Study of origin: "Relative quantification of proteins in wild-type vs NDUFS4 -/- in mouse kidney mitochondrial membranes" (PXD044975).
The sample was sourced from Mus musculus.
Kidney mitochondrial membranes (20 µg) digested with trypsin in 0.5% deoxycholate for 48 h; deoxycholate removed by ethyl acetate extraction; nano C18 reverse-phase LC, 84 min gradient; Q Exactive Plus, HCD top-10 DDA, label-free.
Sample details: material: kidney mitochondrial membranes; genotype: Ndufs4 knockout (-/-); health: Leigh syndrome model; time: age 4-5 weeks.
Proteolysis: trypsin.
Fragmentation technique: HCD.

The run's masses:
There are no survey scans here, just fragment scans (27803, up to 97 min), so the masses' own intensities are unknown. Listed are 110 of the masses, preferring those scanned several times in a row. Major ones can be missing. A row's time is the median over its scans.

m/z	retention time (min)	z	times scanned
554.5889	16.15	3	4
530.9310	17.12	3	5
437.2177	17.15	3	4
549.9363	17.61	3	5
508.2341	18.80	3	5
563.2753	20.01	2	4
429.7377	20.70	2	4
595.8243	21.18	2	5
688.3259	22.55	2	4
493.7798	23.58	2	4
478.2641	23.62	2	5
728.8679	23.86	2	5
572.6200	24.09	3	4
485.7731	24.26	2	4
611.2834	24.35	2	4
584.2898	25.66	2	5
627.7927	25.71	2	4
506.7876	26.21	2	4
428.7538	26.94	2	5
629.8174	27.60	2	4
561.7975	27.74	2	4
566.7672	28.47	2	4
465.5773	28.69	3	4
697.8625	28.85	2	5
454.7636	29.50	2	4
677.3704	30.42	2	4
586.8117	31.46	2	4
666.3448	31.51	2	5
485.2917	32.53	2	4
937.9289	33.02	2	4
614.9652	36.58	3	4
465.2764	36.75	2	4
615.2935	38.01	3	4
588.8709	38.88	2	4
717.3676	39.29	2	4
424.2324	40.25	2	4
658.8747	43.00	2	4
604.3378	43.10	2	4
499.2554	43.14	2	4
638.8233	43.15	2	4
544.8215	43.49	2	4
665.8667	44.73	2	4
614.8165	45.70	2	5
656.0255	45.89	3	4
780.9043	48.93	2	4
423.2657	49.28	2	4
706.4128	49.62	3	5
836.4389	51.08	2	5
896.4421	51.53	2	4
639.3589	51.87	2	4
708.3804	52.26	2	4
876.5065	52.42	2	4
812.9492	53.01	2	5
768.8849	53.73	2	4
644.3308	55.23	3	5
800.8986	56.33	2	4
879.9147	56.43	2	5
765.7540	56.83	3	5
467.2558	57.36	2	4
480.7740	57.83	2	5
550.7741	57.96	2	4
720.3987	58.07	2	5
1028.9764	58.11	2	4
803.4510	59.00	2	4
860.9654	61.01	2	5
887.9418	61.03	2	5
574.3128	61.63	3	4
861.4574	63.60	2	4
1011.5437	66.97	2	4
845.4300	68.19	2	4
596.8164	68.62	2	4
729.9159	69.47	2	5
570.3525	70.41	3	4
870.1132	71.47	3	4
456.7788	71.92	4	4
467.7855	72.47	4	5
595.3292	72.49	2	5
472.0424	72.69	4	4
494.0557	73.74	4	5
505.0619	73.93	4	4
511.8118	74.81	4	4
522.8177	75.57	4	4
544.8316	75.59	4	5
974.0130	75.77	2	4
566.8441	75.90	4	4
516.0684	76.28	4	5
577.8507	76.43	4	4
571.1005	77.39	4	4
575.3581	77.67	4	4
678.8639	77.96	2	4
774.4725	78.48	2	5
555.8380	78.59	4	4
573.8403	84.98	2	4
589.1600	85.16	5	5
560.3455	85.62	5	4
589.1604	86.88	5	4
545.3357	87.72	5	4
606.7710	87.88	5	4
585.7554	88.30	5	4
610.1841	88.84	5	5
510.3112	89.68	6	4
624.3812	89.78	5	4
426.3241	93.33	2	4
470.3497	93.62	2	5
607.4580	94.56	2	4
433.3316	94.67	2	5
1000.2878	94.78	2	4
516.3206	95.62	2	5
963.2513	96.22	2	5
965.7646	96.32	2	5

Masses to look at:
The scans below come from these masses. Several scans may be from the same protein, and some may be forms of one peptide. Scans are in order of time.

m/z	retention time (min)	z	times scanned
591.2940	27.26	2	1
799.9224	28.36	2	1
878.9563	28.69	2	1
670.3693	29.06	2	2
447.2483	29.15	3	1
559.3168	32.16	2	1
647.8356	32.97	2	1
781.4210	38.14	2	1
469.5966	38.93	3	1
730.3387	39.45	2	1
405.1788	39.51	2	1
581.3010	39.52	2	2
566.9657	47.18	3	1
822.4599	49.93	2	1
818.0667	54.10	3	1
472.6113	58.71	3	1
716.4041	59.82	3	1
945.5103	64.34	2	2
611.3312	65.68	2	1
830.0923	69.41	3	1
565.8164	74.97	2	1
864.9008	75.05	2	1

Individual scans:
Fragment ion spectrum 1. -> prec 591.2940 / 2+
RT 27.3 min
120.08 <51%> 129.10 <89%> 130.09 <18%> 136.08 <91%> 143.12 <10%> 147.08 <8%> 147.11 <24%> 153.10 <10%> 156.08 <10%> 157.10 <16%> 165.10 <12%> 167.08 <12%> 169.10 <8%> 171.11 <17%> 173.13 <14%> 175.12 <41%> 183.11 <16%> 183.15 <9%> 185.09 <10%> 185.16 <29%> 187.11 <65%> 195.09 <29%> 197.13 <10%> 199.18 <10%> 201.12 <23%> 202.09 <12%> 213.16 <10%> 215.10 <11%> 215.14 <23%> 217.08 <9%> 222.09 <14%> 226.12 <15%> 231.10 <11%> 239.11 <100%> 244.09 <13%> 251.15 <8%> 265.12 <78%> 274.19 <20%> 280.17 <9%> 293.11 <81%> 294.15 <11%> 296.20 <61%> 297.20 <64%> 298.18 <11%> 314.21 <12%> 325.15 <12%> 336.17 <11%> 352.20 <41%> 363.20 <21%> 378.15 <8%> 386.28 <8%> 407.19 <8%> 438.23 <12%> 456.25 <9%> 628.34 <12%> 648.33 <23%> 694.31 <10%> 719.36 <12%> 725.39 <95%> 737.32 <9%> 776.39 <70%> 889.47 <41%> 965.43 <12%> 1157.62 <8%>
Proposed sequence: YEIGAGTSEVR (prob. 99%)
Source protein: Isovaleryl-CoA dehydrogenase, mitochondrial (Ivd, Q9JHI5)
Assignments: y1 (175.12), y2 (274.19), y6 (648.33), y7 (719.36), y8 (776.39), y9 (889.47), b2 (293.11), a2 (265.12), imm Y (136.08)

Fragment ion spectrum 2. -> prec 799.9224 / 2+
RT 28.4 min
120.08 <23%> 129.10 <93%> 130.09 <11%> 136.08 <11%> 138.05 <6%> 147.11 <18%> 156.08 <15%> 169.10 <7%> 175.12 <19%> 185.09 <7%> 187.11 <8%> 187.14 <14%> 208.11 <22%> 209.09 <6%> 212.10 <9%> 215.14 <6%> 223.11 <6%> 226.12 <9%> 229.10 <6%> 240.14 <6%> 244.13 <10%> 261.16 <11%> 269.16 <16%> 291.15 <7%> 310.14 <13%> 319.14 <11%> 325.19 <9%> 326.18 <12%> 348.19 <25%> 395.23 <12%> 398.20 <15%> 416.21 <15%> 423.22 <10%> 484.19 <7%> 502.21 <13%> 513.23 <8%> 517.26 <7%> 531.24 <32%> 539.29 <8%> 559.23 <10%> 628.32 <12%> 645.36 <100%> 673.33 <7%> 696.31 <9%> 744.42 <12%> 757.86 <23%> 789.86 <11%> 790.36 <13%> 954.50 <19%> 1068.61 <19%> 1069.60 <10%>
Proposed sequence: GTKEDPNLVPSISNK (prob. 99%)
Source protein: Cytochrome c oxidase subunit 5B, mitochondrial (Cox5b, P19536)
Assignments: y1 (147.11), y2 (261.16), y3 (348.19), y6 (645.36), y7 (744.42), y10 (1068.61), b4 (416.21), b5 (531.24), b9 (954.50), y1-H2O (129.10), y1-NH3 (130.09), y2-NH3 (244.13), b3-H2O (269.16), b4-H2O (398.20), b5-H2O (513.23), PS internal (185.09), PN internal (212.10), PNL internal (325.19)

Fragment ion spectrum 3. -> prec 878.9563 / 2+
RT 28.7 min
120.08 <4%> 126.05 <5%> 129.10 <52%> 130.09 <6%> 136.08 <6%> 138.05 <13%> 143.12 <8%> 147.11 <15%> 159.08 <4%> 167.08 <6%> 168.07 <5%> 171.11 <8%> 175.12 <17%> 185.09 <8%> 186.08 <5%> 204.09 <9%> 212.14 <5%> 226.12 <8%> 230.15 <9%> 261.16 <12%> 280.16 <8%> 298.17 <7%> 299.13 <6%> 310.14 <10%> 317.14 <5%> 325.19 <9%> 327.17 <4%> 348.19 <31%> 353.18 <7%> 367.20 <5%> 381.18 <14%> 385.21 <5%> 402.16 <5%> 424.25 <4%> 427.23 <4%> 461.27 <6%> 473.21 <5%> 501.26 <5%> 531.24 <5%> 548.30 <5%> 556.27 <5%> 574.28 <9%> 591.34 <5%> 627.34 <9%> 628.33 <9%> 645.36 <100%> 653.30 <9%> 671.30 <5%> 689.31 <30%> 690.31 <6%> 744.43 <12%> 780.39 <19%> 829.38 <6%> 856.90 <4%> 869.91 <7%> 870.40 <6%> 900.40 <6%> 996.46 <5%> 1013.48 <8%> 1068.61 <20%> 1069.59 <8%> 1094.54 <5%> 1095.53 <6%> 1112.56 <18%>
Compared with scan 2, the neutral mass is about 158.07 Da heavier. Shared peaks include that scan's y1, y2, y3, y6, y7 and y10. Shifted by that mass: that scan's b4 to 574.28 (b6 here), b5 to 689.31 (b7 here), b9 to 1112.56 (b11 here).
Proposed sequence: ASGTKEDPNLVPSISNK (prob. 99%)
Source protein: Cytochrome c oxidase subunit 5B, mitochondrial (Cox5b, P19536)
Assignments: y1 (147.11), y2 (261.16), y3 (348.19), y4 (461.27), y5 (548.30), y6 (645.36), y7 (744.43), y10 (1068.61), b2 (159.08), b4 (317.14), b6 (574.28), b7 (689.31), b9 (900.40), b10 (1013.48), b11 (1112.56), y1-H2O (129.10), y1-NH3 (130.09), y6-H2O (627.34), y6-NH3 (628.33), b4-H2O (299.13), b5-H2O (427.23), b6-H2O (556.27), b7-H2O (671.30), b10-NH3 (996.46), b11-H2O (1094.54), b11-NH3 (1095.53), PS-H2O internal (167.08), PS internal (185.09), TK-H2O internal (212.14), TK internal (230.15), PSI-H2O internal (280.16), PSI internal (298.17), PNL internal (325.19), PSIS internal (385.21), PNLV internal (424.25)

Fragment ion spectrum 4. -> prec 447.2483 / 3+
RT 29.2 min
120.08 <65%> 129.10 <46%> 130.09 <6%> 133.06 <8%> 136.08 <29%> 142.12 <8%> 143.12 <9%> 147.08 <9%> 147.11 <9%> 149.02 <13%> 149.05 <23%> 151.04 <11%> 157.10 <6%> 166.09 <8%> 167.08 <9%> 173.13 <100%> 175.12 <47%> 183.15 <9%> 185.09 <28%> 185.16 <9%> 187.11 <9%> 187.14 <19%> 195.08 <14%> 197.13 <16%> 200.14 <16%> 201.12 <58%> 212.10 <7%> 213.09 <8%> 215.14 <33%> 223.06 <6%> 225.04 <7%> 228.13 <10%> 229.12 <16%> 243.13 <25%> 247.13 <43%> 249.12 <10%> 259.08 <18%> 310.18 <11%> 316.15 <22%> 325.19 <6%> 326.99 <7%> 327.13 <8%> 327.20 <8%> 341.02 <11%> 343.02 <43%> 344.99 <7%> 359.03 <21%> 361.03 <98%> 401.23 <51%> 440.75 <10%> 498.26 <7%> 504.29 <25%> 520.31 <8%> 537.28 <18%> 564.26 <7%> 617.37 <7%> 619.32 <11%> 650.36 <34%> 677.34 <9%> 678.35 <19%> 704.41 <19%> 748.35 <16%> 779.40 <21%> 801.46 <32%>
Proposed sequence: DPNLVPSISNKR (prob. 99%)
Source protein: Cytochrome c oxidase subunit 5B, mitochondrial (Cox5b, P19536)
Assignments: y1 (175.12), y4 (504.29), y5 (617.37), y6 (704.41), y7 (801.46), y7^2 (401.23), b2 (213.09), b3 (327.13), b2-H2O (195.08), a2 (185.09)

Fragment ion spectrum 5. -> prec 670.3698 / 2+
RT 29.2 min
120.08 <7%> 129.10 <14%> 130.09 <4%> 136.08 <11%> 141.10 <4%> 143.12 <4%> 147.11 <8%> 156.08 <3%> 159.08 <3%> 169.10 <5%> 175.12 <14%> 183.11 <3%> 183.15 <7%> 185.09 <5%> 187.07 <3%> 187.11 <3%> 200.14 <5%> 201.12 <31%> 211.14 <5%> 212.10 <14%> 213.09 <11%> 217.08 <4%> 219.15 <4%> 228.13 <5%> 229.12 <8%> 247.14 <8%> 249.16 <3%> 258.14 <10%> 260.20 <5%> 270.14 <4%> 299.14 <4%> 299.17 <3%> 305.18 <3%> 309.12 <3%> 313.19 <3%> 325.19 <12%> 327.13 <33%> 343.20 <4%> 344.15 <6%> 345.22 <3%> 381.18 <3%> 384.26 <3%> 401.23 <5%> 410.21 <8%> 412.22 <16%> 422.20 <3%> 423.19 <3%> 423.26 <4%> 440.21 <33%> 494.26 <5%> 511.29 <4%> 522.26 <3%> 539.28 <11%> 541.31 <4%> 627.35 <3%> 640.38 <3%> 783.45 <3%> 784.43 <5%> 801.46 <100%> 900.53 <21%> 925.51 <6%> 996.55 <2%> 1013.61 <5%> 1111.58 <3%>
Same neutral mass as scan 4, in a different charge state and at about the same time. Recurring here: that scan's b2, b3, y1, y7 and y7^2.
Proposed sequence: DPNLVPSISNKR (prob. 90%)
Source protein: Cytochrome c oxidase subunit 5B, mitochondrial (Cox5b, P19536)
Assignments: y1 (175.12), y7 (801.46), y7^2 (401.23), y8 (900.53), y9 (1013.61), b2 (213.09), b3 (327.13), b4 (440.21), b5 (539.28), y7-H2O (783.45), y7-NH3 (784.43), b3-H2O (309.12), b4-H2O (422.20), b4-NH3 (423.19), b5-NH3 (522.26), a2 (185.09), a3 (299.14), a4 (412.22), a5 (511.29), SI-H2O internal (183.11), NL-CO internal (200.14), SI internal (201.12), PN internal (212.10), NL internal (228.13), PNL internal (325.19)

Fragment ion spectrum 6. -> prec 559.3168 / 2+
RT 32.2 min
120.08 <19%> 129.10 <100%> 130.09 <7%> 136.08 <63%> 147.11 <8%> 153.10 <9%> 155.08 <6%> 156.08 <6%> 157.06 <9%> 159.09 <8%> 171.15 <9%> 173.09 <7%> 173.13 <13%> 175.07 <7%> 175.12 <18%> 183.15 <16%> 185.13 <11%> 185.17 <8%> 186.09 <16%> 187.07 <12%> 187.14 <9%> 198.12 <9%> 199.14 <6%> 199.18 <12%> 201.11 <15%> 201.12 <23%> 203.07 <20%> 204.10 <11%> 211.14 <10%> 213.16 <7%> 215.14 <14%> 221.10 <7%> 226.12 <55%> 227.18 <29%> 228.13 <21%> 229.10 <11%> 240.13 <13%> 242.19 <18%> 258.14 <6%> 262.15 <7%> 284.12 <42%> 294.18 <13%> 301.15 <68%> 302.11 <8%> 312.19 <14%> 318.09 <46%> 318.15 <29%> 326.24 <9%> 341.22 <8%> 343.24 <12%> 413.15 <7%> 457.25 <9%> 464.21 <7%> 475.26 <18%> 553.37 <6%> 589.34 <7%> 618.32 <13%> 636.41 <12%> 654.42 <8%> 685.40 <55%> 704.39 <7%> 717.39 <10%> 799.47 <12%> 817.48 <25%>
Proposed sequence: KLTPITYPQG (prob. 99%)
Source protein: Ras-related C3 botulinum toxin substrate 1 (Rac1, P63001)
Assignments: y2 (204.10), y3 (301.15), y4 (464.21), b2 (242.19), b3 (343.24), b5 (553.37), b6 (654.42), b7 (817.48), y2-H2O (186.09), y2-NH3 (187.07), y3-NH3 (284.12), b6-H2O (636.41), b7-H2O (799.47), LTP-H2O internal (294.18), LTP internal (312.19), PITY internal (475.26), imm Y (136.08)

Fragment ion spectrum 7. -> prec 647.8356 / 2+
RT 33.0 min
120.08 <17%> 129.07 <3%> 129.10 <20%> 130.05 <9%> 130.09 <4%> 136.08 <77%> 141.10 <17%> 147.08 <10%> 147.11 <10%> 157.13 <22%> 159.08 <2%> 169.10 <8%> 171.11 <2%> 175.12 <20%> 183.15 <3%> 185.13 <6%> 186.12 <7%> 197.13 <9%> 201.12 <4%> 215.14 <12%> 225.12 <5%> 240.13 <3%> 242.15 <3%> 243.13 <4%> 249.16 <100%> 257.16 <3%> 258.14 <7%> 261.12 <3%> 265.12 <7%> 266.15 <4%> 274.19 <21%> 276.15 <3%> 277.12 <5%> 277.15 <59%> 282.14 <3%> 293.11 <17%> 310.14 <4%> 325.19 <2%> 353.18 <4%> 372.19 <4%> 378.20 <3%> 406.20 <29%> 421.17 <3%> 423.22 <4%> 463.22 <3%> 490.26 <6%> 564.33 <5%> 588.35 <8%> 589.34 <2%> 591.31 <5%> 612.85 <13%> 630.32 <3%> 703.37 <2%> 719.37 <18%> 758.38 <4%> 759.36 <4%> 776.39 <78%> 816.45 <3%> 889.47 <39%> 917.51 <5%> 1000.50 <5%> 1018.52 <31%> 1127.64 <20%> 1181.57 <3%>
Against scan 1, the neutral mass is about 113.08 Da heavier. The peaks in common include that scan's y1, y2, y7, y8 and y9. Moved by the same mass: that scan's b2 to 406.20 (b3 here).
Proposed sequence: LYEIGAGTSEVR (prob. 99%)
Source protein: Isovaleryl-CoA dehydrogenase, mitochondrial (Ivd, Q9JHI5)
Assignments: y1 (175.12), y2 (274.19), y4 (490.26), y5 (591.31), y7 (719.37), y8 (776.39), y9 (889.47), y10 (1018.52), y11 (1181.57), b2 (277.15), b3 (406.20), y2-NH3 (257.16), y6-H2O (630.32), y8-H2O (758.38), y8-NH3 (759.36), y10-H2O (1000.50), a2 (249.16), a3 (378.20), GA internal (129.07), GT internal (159.08), IG internal (171.11), EI-CO internal (215.14), EI-H2O internal (225.12), IGA internal (242.15), EI internal (243.13), YE-CO internal (265.12), YE internal (293.11), YEIG internal (463.22), imm Y (136.08)

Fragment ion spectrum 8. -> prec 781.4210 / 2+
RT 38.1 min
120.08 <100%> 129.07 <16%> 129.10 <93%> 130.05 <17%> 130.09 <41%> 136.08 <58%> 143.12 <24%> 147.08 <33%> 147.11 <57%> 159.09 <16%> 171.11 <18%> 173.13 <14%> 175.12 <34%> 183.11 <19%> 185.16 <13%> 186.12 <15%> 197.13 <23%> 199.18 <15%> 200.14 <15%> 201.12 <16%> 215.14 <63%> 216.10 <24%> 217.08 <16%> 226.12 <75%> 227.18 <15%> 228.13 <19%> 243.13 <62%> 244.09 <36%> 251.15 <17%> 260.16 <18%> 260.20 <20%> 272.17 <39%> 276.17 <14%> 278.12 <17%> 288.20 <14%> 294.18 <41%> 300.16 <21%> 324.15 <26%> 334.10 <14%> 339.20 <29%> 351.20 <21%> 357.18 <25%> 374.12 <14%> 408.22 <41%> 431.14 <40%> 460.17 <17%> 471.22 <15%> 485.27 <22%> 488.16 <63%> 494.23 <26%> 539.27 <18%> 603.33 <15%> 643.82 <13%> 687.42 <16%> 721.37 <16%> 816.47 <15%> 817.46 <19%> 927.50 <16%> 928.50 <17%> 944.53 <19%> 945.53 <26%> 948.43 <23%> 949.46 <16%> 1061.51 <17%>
Proposed sequence: NELHNLLDKPQLQ (prob. 99%)
Source protein: ADP-ribosylation factor-like protein 8A (Arl8a, Q8VEH3) (or a close relative)
Assignments: y1 (147.08), y2 (260.16), y4 (485.27), y10^2 (603.33), b2 (244.09), b3 (357.18), b4 (494.23), b6 (721.37), y1-H2O (129.07), y1-NH3 (130.05), y2-NH3 (243.13), a2 (216.10)

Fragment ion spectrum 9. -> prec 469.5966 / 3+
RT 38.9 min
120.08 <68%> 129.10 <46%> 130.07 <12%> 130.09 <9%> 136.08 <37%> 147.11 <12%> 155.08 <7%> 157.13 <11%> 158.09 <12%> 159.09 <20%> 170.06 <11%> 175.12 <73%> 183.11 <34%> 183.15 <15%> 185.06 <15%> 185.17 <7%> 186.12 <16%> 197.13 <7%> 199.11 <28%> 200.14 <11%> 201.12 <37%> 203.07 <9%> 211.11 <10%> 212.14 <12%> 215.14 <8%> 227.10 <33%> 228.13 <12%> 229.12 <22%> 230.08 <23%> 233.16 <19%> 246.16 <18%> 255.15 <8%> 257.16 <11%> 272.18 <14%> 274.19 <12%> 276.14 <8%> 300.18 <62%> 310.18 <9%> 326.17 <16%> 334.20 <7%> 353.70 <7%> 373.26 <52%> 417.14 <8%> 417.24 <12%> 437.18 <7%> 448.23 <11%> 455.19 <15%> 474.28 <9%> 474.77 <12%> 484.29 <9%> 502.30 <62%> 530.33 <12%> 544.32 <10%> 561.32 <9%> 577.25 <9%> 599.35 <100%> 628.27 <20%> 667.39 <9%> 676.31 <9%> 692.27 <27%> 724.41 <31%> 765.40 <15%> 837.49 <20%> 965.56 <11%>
Proposed sequence: LDNVQLGHILER (prob. 99%)
Source protein: ATP-binding cassette sub-family D member 3 (Abcd3, P55096)
Assignments: y1 (175.12), y3 (417.24), y4 (530.33), y5 (667.39), y5^2 (334.20), y6 (724.41), y7 (837.49), y8 (965.56), b2 (229.12), y1-NH3 (158.09), y6-H2O^2 (353.70), y8-H2O^2 (474.28), y8-NH3^2 (474.77), b2-H2O (211.11), a2 (201.12)

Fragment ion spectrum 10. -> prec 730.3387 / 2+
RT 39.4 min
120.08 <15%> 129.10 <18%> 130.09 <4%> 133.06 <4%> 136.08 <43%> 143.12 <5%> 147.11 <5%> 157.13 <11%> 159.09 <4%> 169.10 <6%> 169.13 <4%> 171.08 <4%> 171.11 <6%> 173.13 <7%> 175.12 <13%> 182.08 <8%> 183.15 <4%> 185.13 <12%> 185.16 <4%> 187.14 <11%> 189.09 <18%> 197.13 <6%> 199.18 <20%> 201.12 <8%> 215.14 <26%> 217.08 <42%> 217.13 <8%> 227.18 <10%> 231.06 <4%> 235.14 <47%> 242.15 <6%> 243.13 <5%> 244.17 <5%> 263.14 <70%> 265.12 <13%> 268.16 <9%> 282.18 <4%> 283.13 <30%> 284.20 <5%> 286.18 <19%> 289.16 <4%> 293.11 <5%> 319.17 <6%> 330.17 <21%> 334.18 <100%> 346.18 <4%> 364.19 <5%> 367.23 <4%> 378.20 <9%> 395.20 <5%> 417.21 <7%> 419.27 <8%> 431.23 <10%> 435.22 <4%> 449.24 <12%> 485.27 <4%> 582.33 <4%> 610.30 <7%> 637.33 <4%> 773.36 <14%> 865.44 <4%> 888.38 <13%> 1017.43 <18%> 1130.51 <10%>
Proposed sequence: SELLEDYYQSGR (prob. 99%)
Source protein: ATP-binding cassette sub-family D member 3 (Abcd3, P55096)
Assignments: y1 (175.12), y3 (319.17), y5 (610.30), y6 (773.36), y7 (888.38), y8 (1017.43), y9 (1130.51), b2 (217.08), b3 (330.17), a2 (189.09), imm Y (136.08)

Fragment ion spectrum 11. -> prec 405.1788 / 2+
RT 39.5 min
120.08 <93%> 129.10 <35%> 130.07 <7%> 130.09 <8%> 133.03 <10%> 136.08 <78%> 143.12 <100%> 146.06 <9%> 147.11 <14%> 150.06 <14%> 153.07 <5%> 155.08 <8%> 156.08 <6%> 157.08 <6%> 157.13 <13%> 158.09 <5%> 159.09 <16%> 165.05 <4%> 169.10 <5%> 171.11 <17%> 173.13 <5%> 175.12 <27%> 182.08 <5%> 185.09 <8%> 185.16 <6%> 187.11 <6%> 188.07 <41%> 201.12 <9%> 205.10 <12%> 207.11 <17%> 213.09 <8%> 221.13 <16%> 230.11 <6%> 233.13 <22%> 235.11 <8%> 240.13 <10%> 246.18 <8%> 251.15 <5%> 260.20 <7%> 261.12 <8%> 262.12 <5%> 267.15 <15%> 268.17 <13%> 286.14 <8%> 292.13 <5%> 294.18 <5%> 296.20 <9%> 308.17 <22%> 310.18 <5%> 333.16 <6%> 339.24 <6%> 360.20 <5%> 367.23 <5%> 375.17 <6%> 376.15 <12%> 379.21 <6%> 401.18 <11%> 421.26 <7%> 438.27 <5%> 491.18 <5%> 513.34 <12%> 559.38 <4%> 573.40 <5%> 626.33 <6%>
Proposed sequence: unassigned

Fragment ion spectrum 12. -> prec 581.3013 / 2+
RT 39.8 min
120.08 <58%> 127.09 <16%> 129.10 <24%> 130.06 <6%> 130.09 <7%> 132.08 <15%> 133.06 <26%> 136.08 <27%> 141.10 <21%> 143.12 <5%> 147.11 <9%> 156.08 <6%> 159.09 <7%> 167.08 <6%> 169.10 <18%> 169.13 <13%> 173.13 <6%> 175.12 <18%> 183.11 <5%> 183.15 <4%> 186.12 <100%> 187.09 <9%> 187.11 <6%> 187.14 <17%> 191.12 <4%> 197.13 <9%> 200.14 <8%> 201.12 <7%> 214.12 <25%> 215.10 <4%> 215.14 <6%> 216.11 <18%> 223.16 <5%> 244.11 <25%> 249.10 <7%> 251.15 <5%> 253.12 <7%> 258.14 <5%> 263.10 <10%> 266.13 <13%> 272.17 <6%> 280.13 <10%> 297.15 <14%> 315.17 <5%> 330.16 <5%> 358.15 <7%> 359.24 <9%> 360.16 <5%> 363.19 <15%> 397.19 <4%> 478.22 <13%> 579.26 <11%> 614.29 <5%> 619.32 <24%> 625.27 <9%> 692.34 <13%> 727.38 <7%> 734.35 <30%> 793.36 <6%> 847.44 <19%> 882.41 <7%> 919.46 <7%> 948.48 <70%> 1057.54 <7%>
Proposed sequence: NVTLDMELAR (prob. 99%)
Source protein: Proline dehydrogenase 1, mitochondrial (Prodh, Q9WU79)
Assignments: y1 (175.12), y3 (359.24), y5 (619.32), y6 (734.35), y7 (847.44), y8 (948.48), b2 (214.12), b3 (315.17), b3-H2O (297.15), a2 (186.12), LDM internal (360.16)

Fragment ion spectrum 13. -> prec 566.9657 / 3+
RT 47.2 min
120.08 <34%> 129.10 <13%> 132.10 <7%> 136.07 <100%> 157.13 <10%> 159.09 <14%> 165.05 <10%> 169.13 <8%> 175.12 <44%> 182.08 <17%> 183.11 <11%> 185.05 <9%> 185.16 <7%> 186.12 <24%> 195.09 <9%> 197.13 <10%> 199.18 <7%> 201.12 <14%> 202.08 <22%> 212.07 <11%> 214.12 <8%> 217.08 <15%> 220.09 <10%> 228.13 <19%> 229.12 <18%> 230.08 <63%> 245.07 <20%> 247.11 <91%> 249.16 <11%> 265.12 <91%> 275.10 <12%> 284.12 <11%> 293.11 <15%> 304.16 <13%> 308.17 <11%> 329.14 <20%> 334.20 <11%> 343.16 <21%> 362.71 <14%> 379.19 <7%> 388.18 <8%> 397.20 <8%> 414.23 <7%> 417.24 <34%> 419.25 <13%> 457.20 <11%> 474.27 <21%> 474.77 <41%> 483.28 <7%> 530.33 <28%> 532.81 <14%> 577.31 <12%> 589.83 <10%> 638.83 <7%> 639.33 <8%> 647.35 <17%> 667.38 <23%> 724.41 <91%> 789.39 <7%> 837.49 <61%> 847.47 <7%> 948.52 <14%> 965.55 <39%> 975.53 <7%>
Compared with scan 9, this peptide measures about 292.11 Da heavier. The peaks in common include that scan's y1, y3, y4, y5, y5^2, y6, y7 and y8.
Proposed sequence: EYLDNVQLGHILER (prob. 99%)
Source protein: ATP-binding cassette sub-family D member 3 (Abcd3, P55096)
Assignments: y1 (175.12), y2 (304.16), y3 (417.24), y4 (530.33), y5 (667.38), y5^2 (334.20), y6 (724.41), y6^2 (362.71), y7 (837.49), y7^2 (419.25), y8 (965.55), y8^2 (483.28), y9^2 (532.81), y10^2 (589.83), y11^2 (647.35), b2 (293.11), y8-NH3 (948.52), y8-H2O^2 (474.27), y8-NH3^2 (474.77), y11-NH3^2 (638.83), b2-H2O (275.10), b3-H2O (388.18), a2 (265.12), NV-CO internal (186.12), GH internal (195.09), LD-CO internal (201.12), NV internal (214.12), VQ internal (228.13), LD internal (229.12), DN internal (230.08), LGH internal (308.17), DNV internal (329.14), LDN internal (343.16), DNVQ internal (457.20), imm Y (136.07), y11-NH3^2 M+1 (639.33)

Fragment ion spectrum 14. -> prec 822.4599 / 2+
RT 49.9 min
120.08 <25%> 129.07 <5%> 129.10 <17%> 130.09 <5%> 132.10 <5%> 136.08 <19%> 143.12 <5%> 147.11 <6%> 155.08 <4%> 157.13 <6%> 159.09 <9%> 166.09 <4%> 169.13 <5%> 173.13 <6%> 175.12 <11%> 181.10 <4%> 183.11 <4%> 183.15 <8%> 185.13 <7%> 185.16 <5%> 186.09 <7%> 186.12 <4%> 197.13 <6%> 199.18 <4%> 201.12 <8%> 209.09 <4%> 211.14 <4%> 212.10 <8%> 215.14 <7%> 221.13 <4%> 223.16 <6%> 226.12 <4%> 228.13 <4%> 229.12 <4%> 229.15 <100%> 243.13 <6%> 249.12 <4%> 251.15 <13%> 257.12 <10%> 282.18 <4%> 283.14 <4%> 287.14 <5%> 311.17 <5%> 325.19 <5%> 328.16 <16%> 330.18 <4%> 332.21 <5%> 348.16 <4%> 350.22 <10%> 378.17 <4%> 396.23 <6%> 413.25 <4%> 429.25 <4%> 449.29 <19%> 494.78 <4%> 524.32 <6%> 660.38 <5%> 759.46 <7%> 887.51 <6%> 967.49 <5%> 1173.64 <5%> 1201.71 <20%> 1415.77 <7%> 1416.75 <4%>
Proposed sequence: HLVVPNVQTGQLEPL (prob. 99%)
Source protein: Proline dehydrogenase 1, mitochondrial (Prodh, Q9WU79)
Assignments: y1 (132.10), y2 (229.15), b2 (251.15), b3 (350.22), b4 (449.29), b6 (660.38), b7 (759.46), b8 (887.51), b9^2 (494.78), b11 (1173.64), b13 (1415.77), y2-H2O (211.14), b3-H2O (332.21), a2 (223.16), QTG internal (287.14), VPN internal (311.17)

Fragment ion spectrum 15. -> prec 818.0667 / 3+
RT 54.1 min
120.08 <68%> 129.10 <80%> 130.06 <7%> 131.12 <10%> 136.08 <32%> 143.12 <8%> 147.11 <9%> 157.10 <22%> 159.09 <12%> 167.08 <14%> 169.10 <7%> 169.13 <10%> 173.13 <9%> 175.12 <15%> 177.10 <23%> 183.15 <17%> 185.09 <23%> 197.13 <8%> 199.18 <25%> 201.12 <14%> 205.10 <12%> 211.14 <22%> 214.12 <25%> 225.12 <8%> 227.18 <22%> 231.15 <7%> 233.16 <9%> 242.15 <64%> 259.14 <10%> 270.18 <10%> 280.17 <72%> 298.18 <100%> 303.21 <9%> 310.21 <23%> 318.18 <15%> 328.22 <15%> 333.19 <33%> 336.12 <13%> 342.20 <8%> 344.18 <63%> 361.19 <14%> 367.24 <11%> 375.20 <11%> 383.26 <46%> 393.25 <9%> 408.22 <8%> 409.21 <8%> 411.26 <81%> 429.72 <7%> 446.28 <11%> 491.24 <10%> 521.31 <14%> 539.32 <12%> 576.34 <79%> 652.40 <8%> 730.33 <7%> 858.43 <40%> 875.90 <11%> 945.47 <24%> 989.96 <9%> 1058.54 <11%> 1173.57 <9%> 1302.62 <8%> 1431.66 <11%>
Proposed sequence: GVGFILDYGVEEDLSPEEAERK (prob. 99%)
Source protein: Proline dehydrogenase 1, mitochondrial (Prodh, Q9WU79)
Assignments: y1 (147.11), y2 (303.21), y7 (858.43), y7^2 (429.72), y8 (945.47), y9 (1058.54), y10 (1173.57), y11 (1302.62), y12 (1431.66), y15^2 (875.90), y17^2 (989.96), b2 (157.10), b3 (214.12), b4 (361.19), a2 (129.10), a4 (333.19), LSP-H2O internal (280.17), LSP internal (298.18), GFI internal (318.18), DYG internal (336.12), ILD internal (342.20), imm F (120.08), imm Y (136.08)

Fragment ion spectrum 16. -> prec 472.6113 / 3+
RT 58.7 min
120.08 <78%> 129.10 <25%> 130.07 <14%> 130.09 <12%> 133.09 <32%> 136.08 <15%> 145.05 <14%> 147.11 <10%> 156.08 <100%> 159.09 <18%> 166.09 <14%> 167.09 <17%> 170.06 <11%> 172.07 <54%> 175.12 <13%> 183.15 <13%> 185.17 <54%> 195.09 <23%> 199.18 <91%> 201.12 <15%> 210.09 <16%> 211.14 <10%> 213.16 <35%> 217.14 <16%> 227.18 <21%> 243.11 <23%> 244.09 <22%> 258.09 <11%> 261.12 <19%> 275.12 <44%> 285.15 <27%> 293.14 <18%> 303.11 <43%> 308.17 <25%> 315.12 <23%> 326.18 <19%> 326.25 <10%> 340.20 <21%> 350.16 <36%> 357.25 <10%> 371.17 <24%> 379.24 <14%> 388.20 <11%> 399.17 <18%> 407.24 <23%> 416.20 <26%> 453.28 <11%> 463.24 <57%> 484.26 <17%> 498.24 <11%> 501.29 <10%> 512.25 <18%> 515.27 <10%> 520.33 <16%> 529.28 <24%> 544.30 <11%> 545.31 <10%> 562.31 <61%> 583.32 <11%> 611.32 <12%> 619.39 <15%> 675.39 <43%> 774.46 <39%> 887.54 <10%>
Proposed sequence: LLGNMIVIVLGHH (prob. 99%)
Source protein: Beta-globin (Hbb-bs, A8DUK4)
Assignments: y1 (156.08), y2 (293.14), y3 (350.16), y4 (463.24), y5 (562.31), y6 (675.39), y7 (774.46), b2 (227.18), b5 (529.28), y2-H2O (275.12), b5-NH3 (512.25), a2 (199.18), a5 (501.29), LGN internal (285.15), GNM internal (303.11), LGH internal (308.17), IVI internal (326.25), VLGH internal (407.24), LGNM internal (416.20)

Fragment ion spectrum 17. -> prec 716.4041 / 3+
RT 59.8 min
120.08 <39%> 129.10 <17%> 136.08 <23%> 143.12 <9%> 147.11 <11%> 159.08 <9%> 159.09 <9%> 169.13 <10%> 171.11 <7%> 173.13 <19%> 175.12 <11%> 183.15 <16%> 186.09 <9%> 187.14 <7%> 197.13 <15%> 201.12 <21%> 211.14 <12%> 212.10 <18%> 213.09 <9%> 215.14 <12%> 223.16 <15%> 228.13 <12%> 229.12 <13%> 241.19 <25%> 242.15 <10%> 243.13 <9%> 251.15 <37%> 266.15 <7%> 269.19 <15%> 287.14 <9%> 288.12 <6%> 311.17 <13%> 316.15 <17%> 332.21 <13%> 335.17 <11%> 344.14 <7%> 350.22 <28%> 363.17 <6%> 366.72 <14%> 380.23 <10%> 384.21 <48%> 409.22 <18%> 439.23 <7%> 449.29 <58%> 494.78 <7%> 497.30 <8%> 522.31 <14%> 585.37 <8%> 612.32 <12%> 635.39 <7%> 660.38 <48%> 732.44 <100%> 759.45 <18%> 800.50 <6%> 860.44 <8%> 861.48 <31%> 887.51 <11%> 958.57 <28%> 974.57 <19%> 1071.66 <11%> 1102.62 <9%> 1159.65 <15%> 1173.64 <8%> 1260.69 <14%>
Compared with scan 14, the neutral mass is about 503.29 Da heavier. Recurring here: that scan's b2, b3, b4, b6, b7, b8, b9^2 and b11. Shifted by that mass: that scan's y1 to 635.39 (y5 here), y2 to 732.44 (y6 here).
Proposed sequence: HLVVPNVQTGQLEPLLSRF (prob. 99%)
Source protein: Proline dehydrogenase 1, mitochondrial (Prodh, Q9WU79)
Assignments: y3 (409.22), y4 (522.31), y5 (635.39), y6 (732.44), y6^2 (366.72), y7 (861.48), y8 (974.57), y9 (1102.62), y10 (1159.65), y11 (1260.69), b2 (251.15), b3 (350.22), b4 (449.29), b6 (660.38), b7 (759.45), b7^2 (380.23), b8 (887.51), b9^2 (494.78), b11 (1173.64), b3-H2O (332.21), a2 (223.16), TG internal (159.08), VP-CO internal (169.13), LS-CO internal (173.13), PL-CO internal (183.15), GQ internal (186.09), VP internal (197.13), LS internal (201.12), PL internal (211.14), PN internal (212.10), LE-CO internal (215.14), VQ internal (228.13), QL internal (242.15), LE internal (243.13), QTG internal (287.14), VPN internal (311.17), imm F (120.08)

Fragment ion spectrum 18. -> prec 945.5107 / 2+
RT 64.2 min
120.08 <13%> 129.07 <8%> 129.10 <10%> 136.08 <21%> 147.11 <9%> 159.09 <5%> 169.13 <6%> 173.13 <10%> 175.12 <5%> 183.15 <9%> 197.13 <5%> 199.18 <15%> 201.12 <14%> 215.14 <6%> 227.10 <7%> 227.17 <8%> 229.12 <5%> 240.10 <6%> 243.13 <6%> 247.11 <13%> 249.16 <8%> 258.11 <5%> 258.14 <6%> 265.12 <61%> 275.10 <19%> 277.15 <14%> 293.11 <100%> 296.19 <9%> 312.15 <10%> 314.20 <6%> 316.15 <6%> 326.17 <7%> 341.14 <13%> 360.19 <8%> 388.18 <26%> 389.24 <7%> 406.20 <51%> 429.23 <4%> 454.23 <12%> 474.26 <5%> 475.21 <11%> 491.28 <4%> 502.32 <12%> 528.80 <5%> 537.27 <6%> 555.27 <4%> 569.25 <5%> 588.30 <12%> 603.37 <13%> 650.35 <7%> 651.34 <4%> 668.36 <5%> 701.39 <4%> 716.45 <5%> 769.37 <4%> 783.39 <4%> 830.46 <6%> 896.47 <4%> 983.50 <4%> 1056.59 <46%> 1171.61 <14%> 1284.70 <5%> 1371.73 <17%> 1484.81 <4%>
Proposed sequence: EYLISLDPENLTLLEK (prob. 99%)
Source protein: Peroxisomal carnitine O-octanoyltransferase (Crot, Q9DC50)
Assignments: y1 (147.11), y3 (389.24), y4 (502.32), y5 (603.37), y6 (716.45), y9 (1056.59), y9^2 (528.80), y10 (1171.61), y11 (1284.70), y12 (1371.73), y13 (1484.81), b2 (293.11), b3 (406.20), y1-H2O (129.10), y2-H2O (258.14), b2-H2O (275.10), b3-H2O (388.18), b5-H2O (588.30), b6-H2O (701.39), a2 (265.12), IS-CO internal (173.13), LT-H2O internal (197.13), LI-CO internal (199.18), IS internal (201.12), LT internal (215.14), PE internal (227.10), LI internal (227.17), LD internal (229.12), LE internal (243.13), YL-CO internal (249.16), YL internal (277.15), LIS-H2O internal (296.19), LIS internal (314.20), SLD internal (316.15), LDP internal (326.17), PEN internal (341.14), ISLD internal (429.23), PENL internal (454.23), PENLT internal (555.27), PENLTL internal (668.36), imm Y (136.08)

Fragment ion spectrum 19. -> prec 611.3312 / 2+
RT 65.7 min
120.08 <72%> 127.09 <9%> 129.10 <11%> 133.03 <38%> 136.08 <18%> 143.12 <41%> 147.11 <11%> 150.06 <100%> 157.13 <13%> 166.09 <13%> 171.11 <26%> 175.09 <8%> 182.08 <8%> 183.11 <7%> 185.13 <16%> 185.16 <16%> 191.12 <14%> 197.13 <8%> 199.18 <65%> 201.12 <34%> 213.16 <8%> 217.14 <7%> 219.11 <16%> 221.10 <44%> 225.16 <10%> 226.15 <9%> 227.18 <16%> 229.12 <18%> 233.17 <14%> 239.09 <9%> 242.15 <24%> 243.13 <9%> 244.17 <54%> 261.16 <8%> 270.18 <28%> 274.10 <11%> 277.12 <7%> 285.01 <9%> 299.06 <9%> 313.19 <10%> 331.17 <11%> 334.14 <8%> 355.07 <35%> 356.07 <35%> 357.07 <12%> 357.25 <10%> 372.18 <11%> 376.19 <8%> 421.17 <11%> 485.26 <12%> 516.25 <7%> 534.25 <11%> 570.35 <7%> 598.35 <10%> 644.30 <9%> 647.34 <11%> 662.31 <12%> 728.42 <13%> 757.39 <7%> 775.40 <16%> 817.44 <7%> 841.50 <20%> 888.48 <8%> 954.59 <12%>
Proposed sequence: LISGEFIGALAM (prob. 99%)
Source protein: Isovaleryl-CoA dehydrogenase, mitochondrial (Ivd, Q9JHI5)
Assignments: y1 (150.06), y2 (221.10), b2 (227.18), b6 (647.34), b8 (817.44), b9 (888.48), a2 (199.18), IGA internal (242.15), SGE internal (274.10), GALA internal (313.19), GEF internal (334.14), SGEF internal (421.17), imm F (120.08)

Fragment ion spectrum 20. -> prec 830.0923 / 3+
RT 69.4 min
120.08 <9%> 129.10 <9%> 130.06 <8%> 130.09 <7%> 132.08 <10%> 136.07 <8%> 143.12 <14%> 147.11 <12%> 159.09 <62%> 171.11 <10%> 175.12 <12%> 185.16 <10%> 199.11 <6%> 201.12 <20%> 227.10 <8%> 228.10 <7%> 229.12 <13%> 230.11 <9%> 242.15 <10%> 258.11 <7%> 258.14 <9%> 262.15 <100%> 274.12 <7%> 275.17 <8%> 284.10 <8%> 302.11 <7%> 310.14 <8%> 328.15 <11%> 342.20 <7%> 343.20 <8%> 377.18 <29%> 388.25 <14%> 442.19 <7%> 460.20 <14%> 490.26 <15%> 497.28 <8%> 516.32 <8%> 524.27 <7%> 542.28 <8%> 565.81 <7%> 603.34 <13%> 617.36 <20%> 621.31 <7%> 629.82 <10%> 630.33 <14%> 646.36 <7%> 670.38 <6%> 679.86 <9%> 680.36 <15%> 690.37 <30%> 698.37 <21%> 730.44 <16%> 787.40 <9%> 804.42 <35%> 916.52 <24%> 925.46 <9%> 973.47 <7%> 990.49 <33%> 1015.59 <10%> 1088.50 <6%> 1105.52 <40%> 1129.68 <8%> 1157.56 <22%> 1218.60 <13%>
Proposed sequence: TPETLGVSGTVDLLDWNSLIDSR (prob. 99%)
Source protein: Proline dehydrogenase 1, mitochondrial (Prodh, Q9WU79)
Assignments: y1 (175.12), y2 (262.15), y3 (377.18), y4 (490.26), y5 (603.34), y6 (690.37), y7 (804.42), y8 (990.49), y9 (1105.52), y10 (1218.60), b2 (199.11), b3 (328.15), b5 (542.28), b7 (698.37), b12 (1157.56), y7-NH3 (787.40), y8-NH3 (973.47), y9-NH3 (1088.50), b3-H2O (310.14), b5-H2O (524.27), b7-H2O (680.36), b10-H2O (925.46), a2 (171.11), a7 (670.38), TV internal (201.12), PE internal (227.10), DL internal (229.12), GTV internal (258.14), DW-CO internal (274.12), DW internal (302.11), DLL internal (342.20), imm W (159.09)

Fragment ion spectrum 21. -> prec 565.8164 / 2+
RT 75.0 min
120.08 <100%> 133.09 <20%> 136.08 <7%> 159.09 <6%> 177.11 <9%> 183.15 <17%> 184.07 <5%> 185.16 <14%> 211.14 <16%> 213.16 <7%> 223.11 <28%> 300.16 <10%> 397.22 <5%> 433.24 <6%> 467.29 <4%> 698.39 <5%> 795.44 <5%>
Proposed sequence: VLGELWPLFG (prob. 80%)
Source protein: ATP-binding cassette sub-family D member 3 (Abcd3, P55096), if the peptide is right
Assignments: y2 (223.11), y4 (433.24), b2 (213.16), b6 (698.39), b7 (795.44), a2 (185.16), PL-CO internal (183.15), PL internal (211.14), LGE internal (300.16), LWP internal (397.22), imm F (120.08), imm W (159.09)

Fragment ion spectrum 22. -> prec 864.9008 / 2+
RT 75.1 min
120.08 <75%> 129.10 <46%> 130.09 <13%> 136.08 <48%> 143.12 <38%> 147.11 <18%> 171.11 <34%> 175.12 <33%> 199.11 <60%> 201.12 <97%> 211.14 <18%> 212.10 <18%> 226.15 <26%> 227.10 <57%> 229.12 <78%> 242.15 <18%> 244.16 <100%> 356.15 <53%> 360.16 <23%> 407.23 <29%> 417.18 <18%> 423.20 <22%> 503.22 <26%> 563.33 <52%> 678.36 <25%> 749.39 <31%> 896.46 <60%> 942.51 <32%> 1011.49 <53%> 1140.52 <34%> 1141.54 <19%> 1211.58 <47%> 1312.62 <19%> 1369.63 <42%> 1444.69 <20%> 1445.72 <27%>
Proposed sequence: DLMGTAEDFADQFLR (prob. 99%)
Source protein: Surfeit locus protein 4 (Surf4, Q64310)
Assignments: y1 (175.12), y4 (563.33), y5 (678.36), y6 (749.39), y7 (896.46), y8 (1011.49), y9 (1140.52), y10 (1211.58), y11 (1312.62), y12 (1369.63), b2 (229.12), b3 (360.16), b4 (417.18), a2 (201.12), imm F (120.08)

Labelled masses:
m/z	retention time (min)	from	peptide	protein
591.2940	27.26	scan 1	YEIGAGTSEVR	Ivd
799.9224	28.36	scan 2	GTKEDPNLVPSISNK	Cox5b
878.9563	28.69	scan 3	ASGTKEDPNLVPSISNK	Cox5b
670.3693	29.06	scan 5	DPNLVPSISNKR	Cox5b
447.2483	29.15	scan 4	DPNLVPSISNKR	Cox5b
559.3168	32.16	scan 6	KLTPITYPQG	Rac1
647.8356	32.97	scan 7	LYEIGAGTSEVR	Ivd
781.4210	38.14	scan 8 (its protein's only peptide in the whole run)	NELHNLLDKPQLQ	Arl8a (or a close relative) (rests on one peptide)
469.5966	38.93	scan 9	LDNVQLGHILER	Abcd3
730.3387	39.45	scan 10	SELLEDYYQSGR	Abcd3
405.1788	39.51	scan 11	unassigned	-
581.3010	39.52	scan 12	NVTLDMELAR	Prodh
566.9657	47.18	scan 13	EYLDNVQLGHILER	Abcd3
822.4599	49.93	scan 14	HLVVPNVQTGQLEPL	Prodh
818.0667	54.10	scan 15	GVGFILDYGVEEDLSPEEAERK	Prodh
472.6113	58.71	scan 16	LLGNMIVIVLGHH	Hbb-bs
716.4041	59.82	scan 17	HLVVPNVQTGQLEPLLSRF	Prodh
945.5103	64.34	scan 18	EYLISLDPENLTLLEK	Crot
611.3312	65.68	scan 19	LISGEFIGALAM	Ivd
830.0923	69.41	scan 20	TPETLGVSGTVDLLDWNSLIDSR	Prodh
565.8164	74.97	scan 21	VLGELWPLFG (uncertain)	Abcd3, if the peptide is right
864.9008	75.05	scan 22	DLMGTAEDFADQFLR	Surf4

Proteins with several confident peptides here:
- Scans 1, 7 and 19: 3 peptides of Isovaleryl-CoA dehydrogenase, mitochondrial (Ivd, Q9JHI5). These scans cover residues 154-165 and 400-411 of its 424 residues.
- Scans 2, 3, 4 and 5: 3 peptides of Cytochrome c oxidase subunit 5B, mitochondrial (Cox5b, P19536). These scans cover residues 69-86 of its 128 residues.
- Scans 9, 10 and 13: 3 peptides of ATP-binding cassette sub-family D member 3 (Abcd3, P55096). These scans cover residues 351-362 and 544-557 of its 659 residues. Scan 21 may belong here too.
- Scans 12, 14, 15, 17 and 20: 5 peptides of Proline dehydrogenase 1, mitochondrial (Prodh, Q9WU79). These scans cover residues 136-157, 301-323, 329-347 and 421-430 of its 599 residues.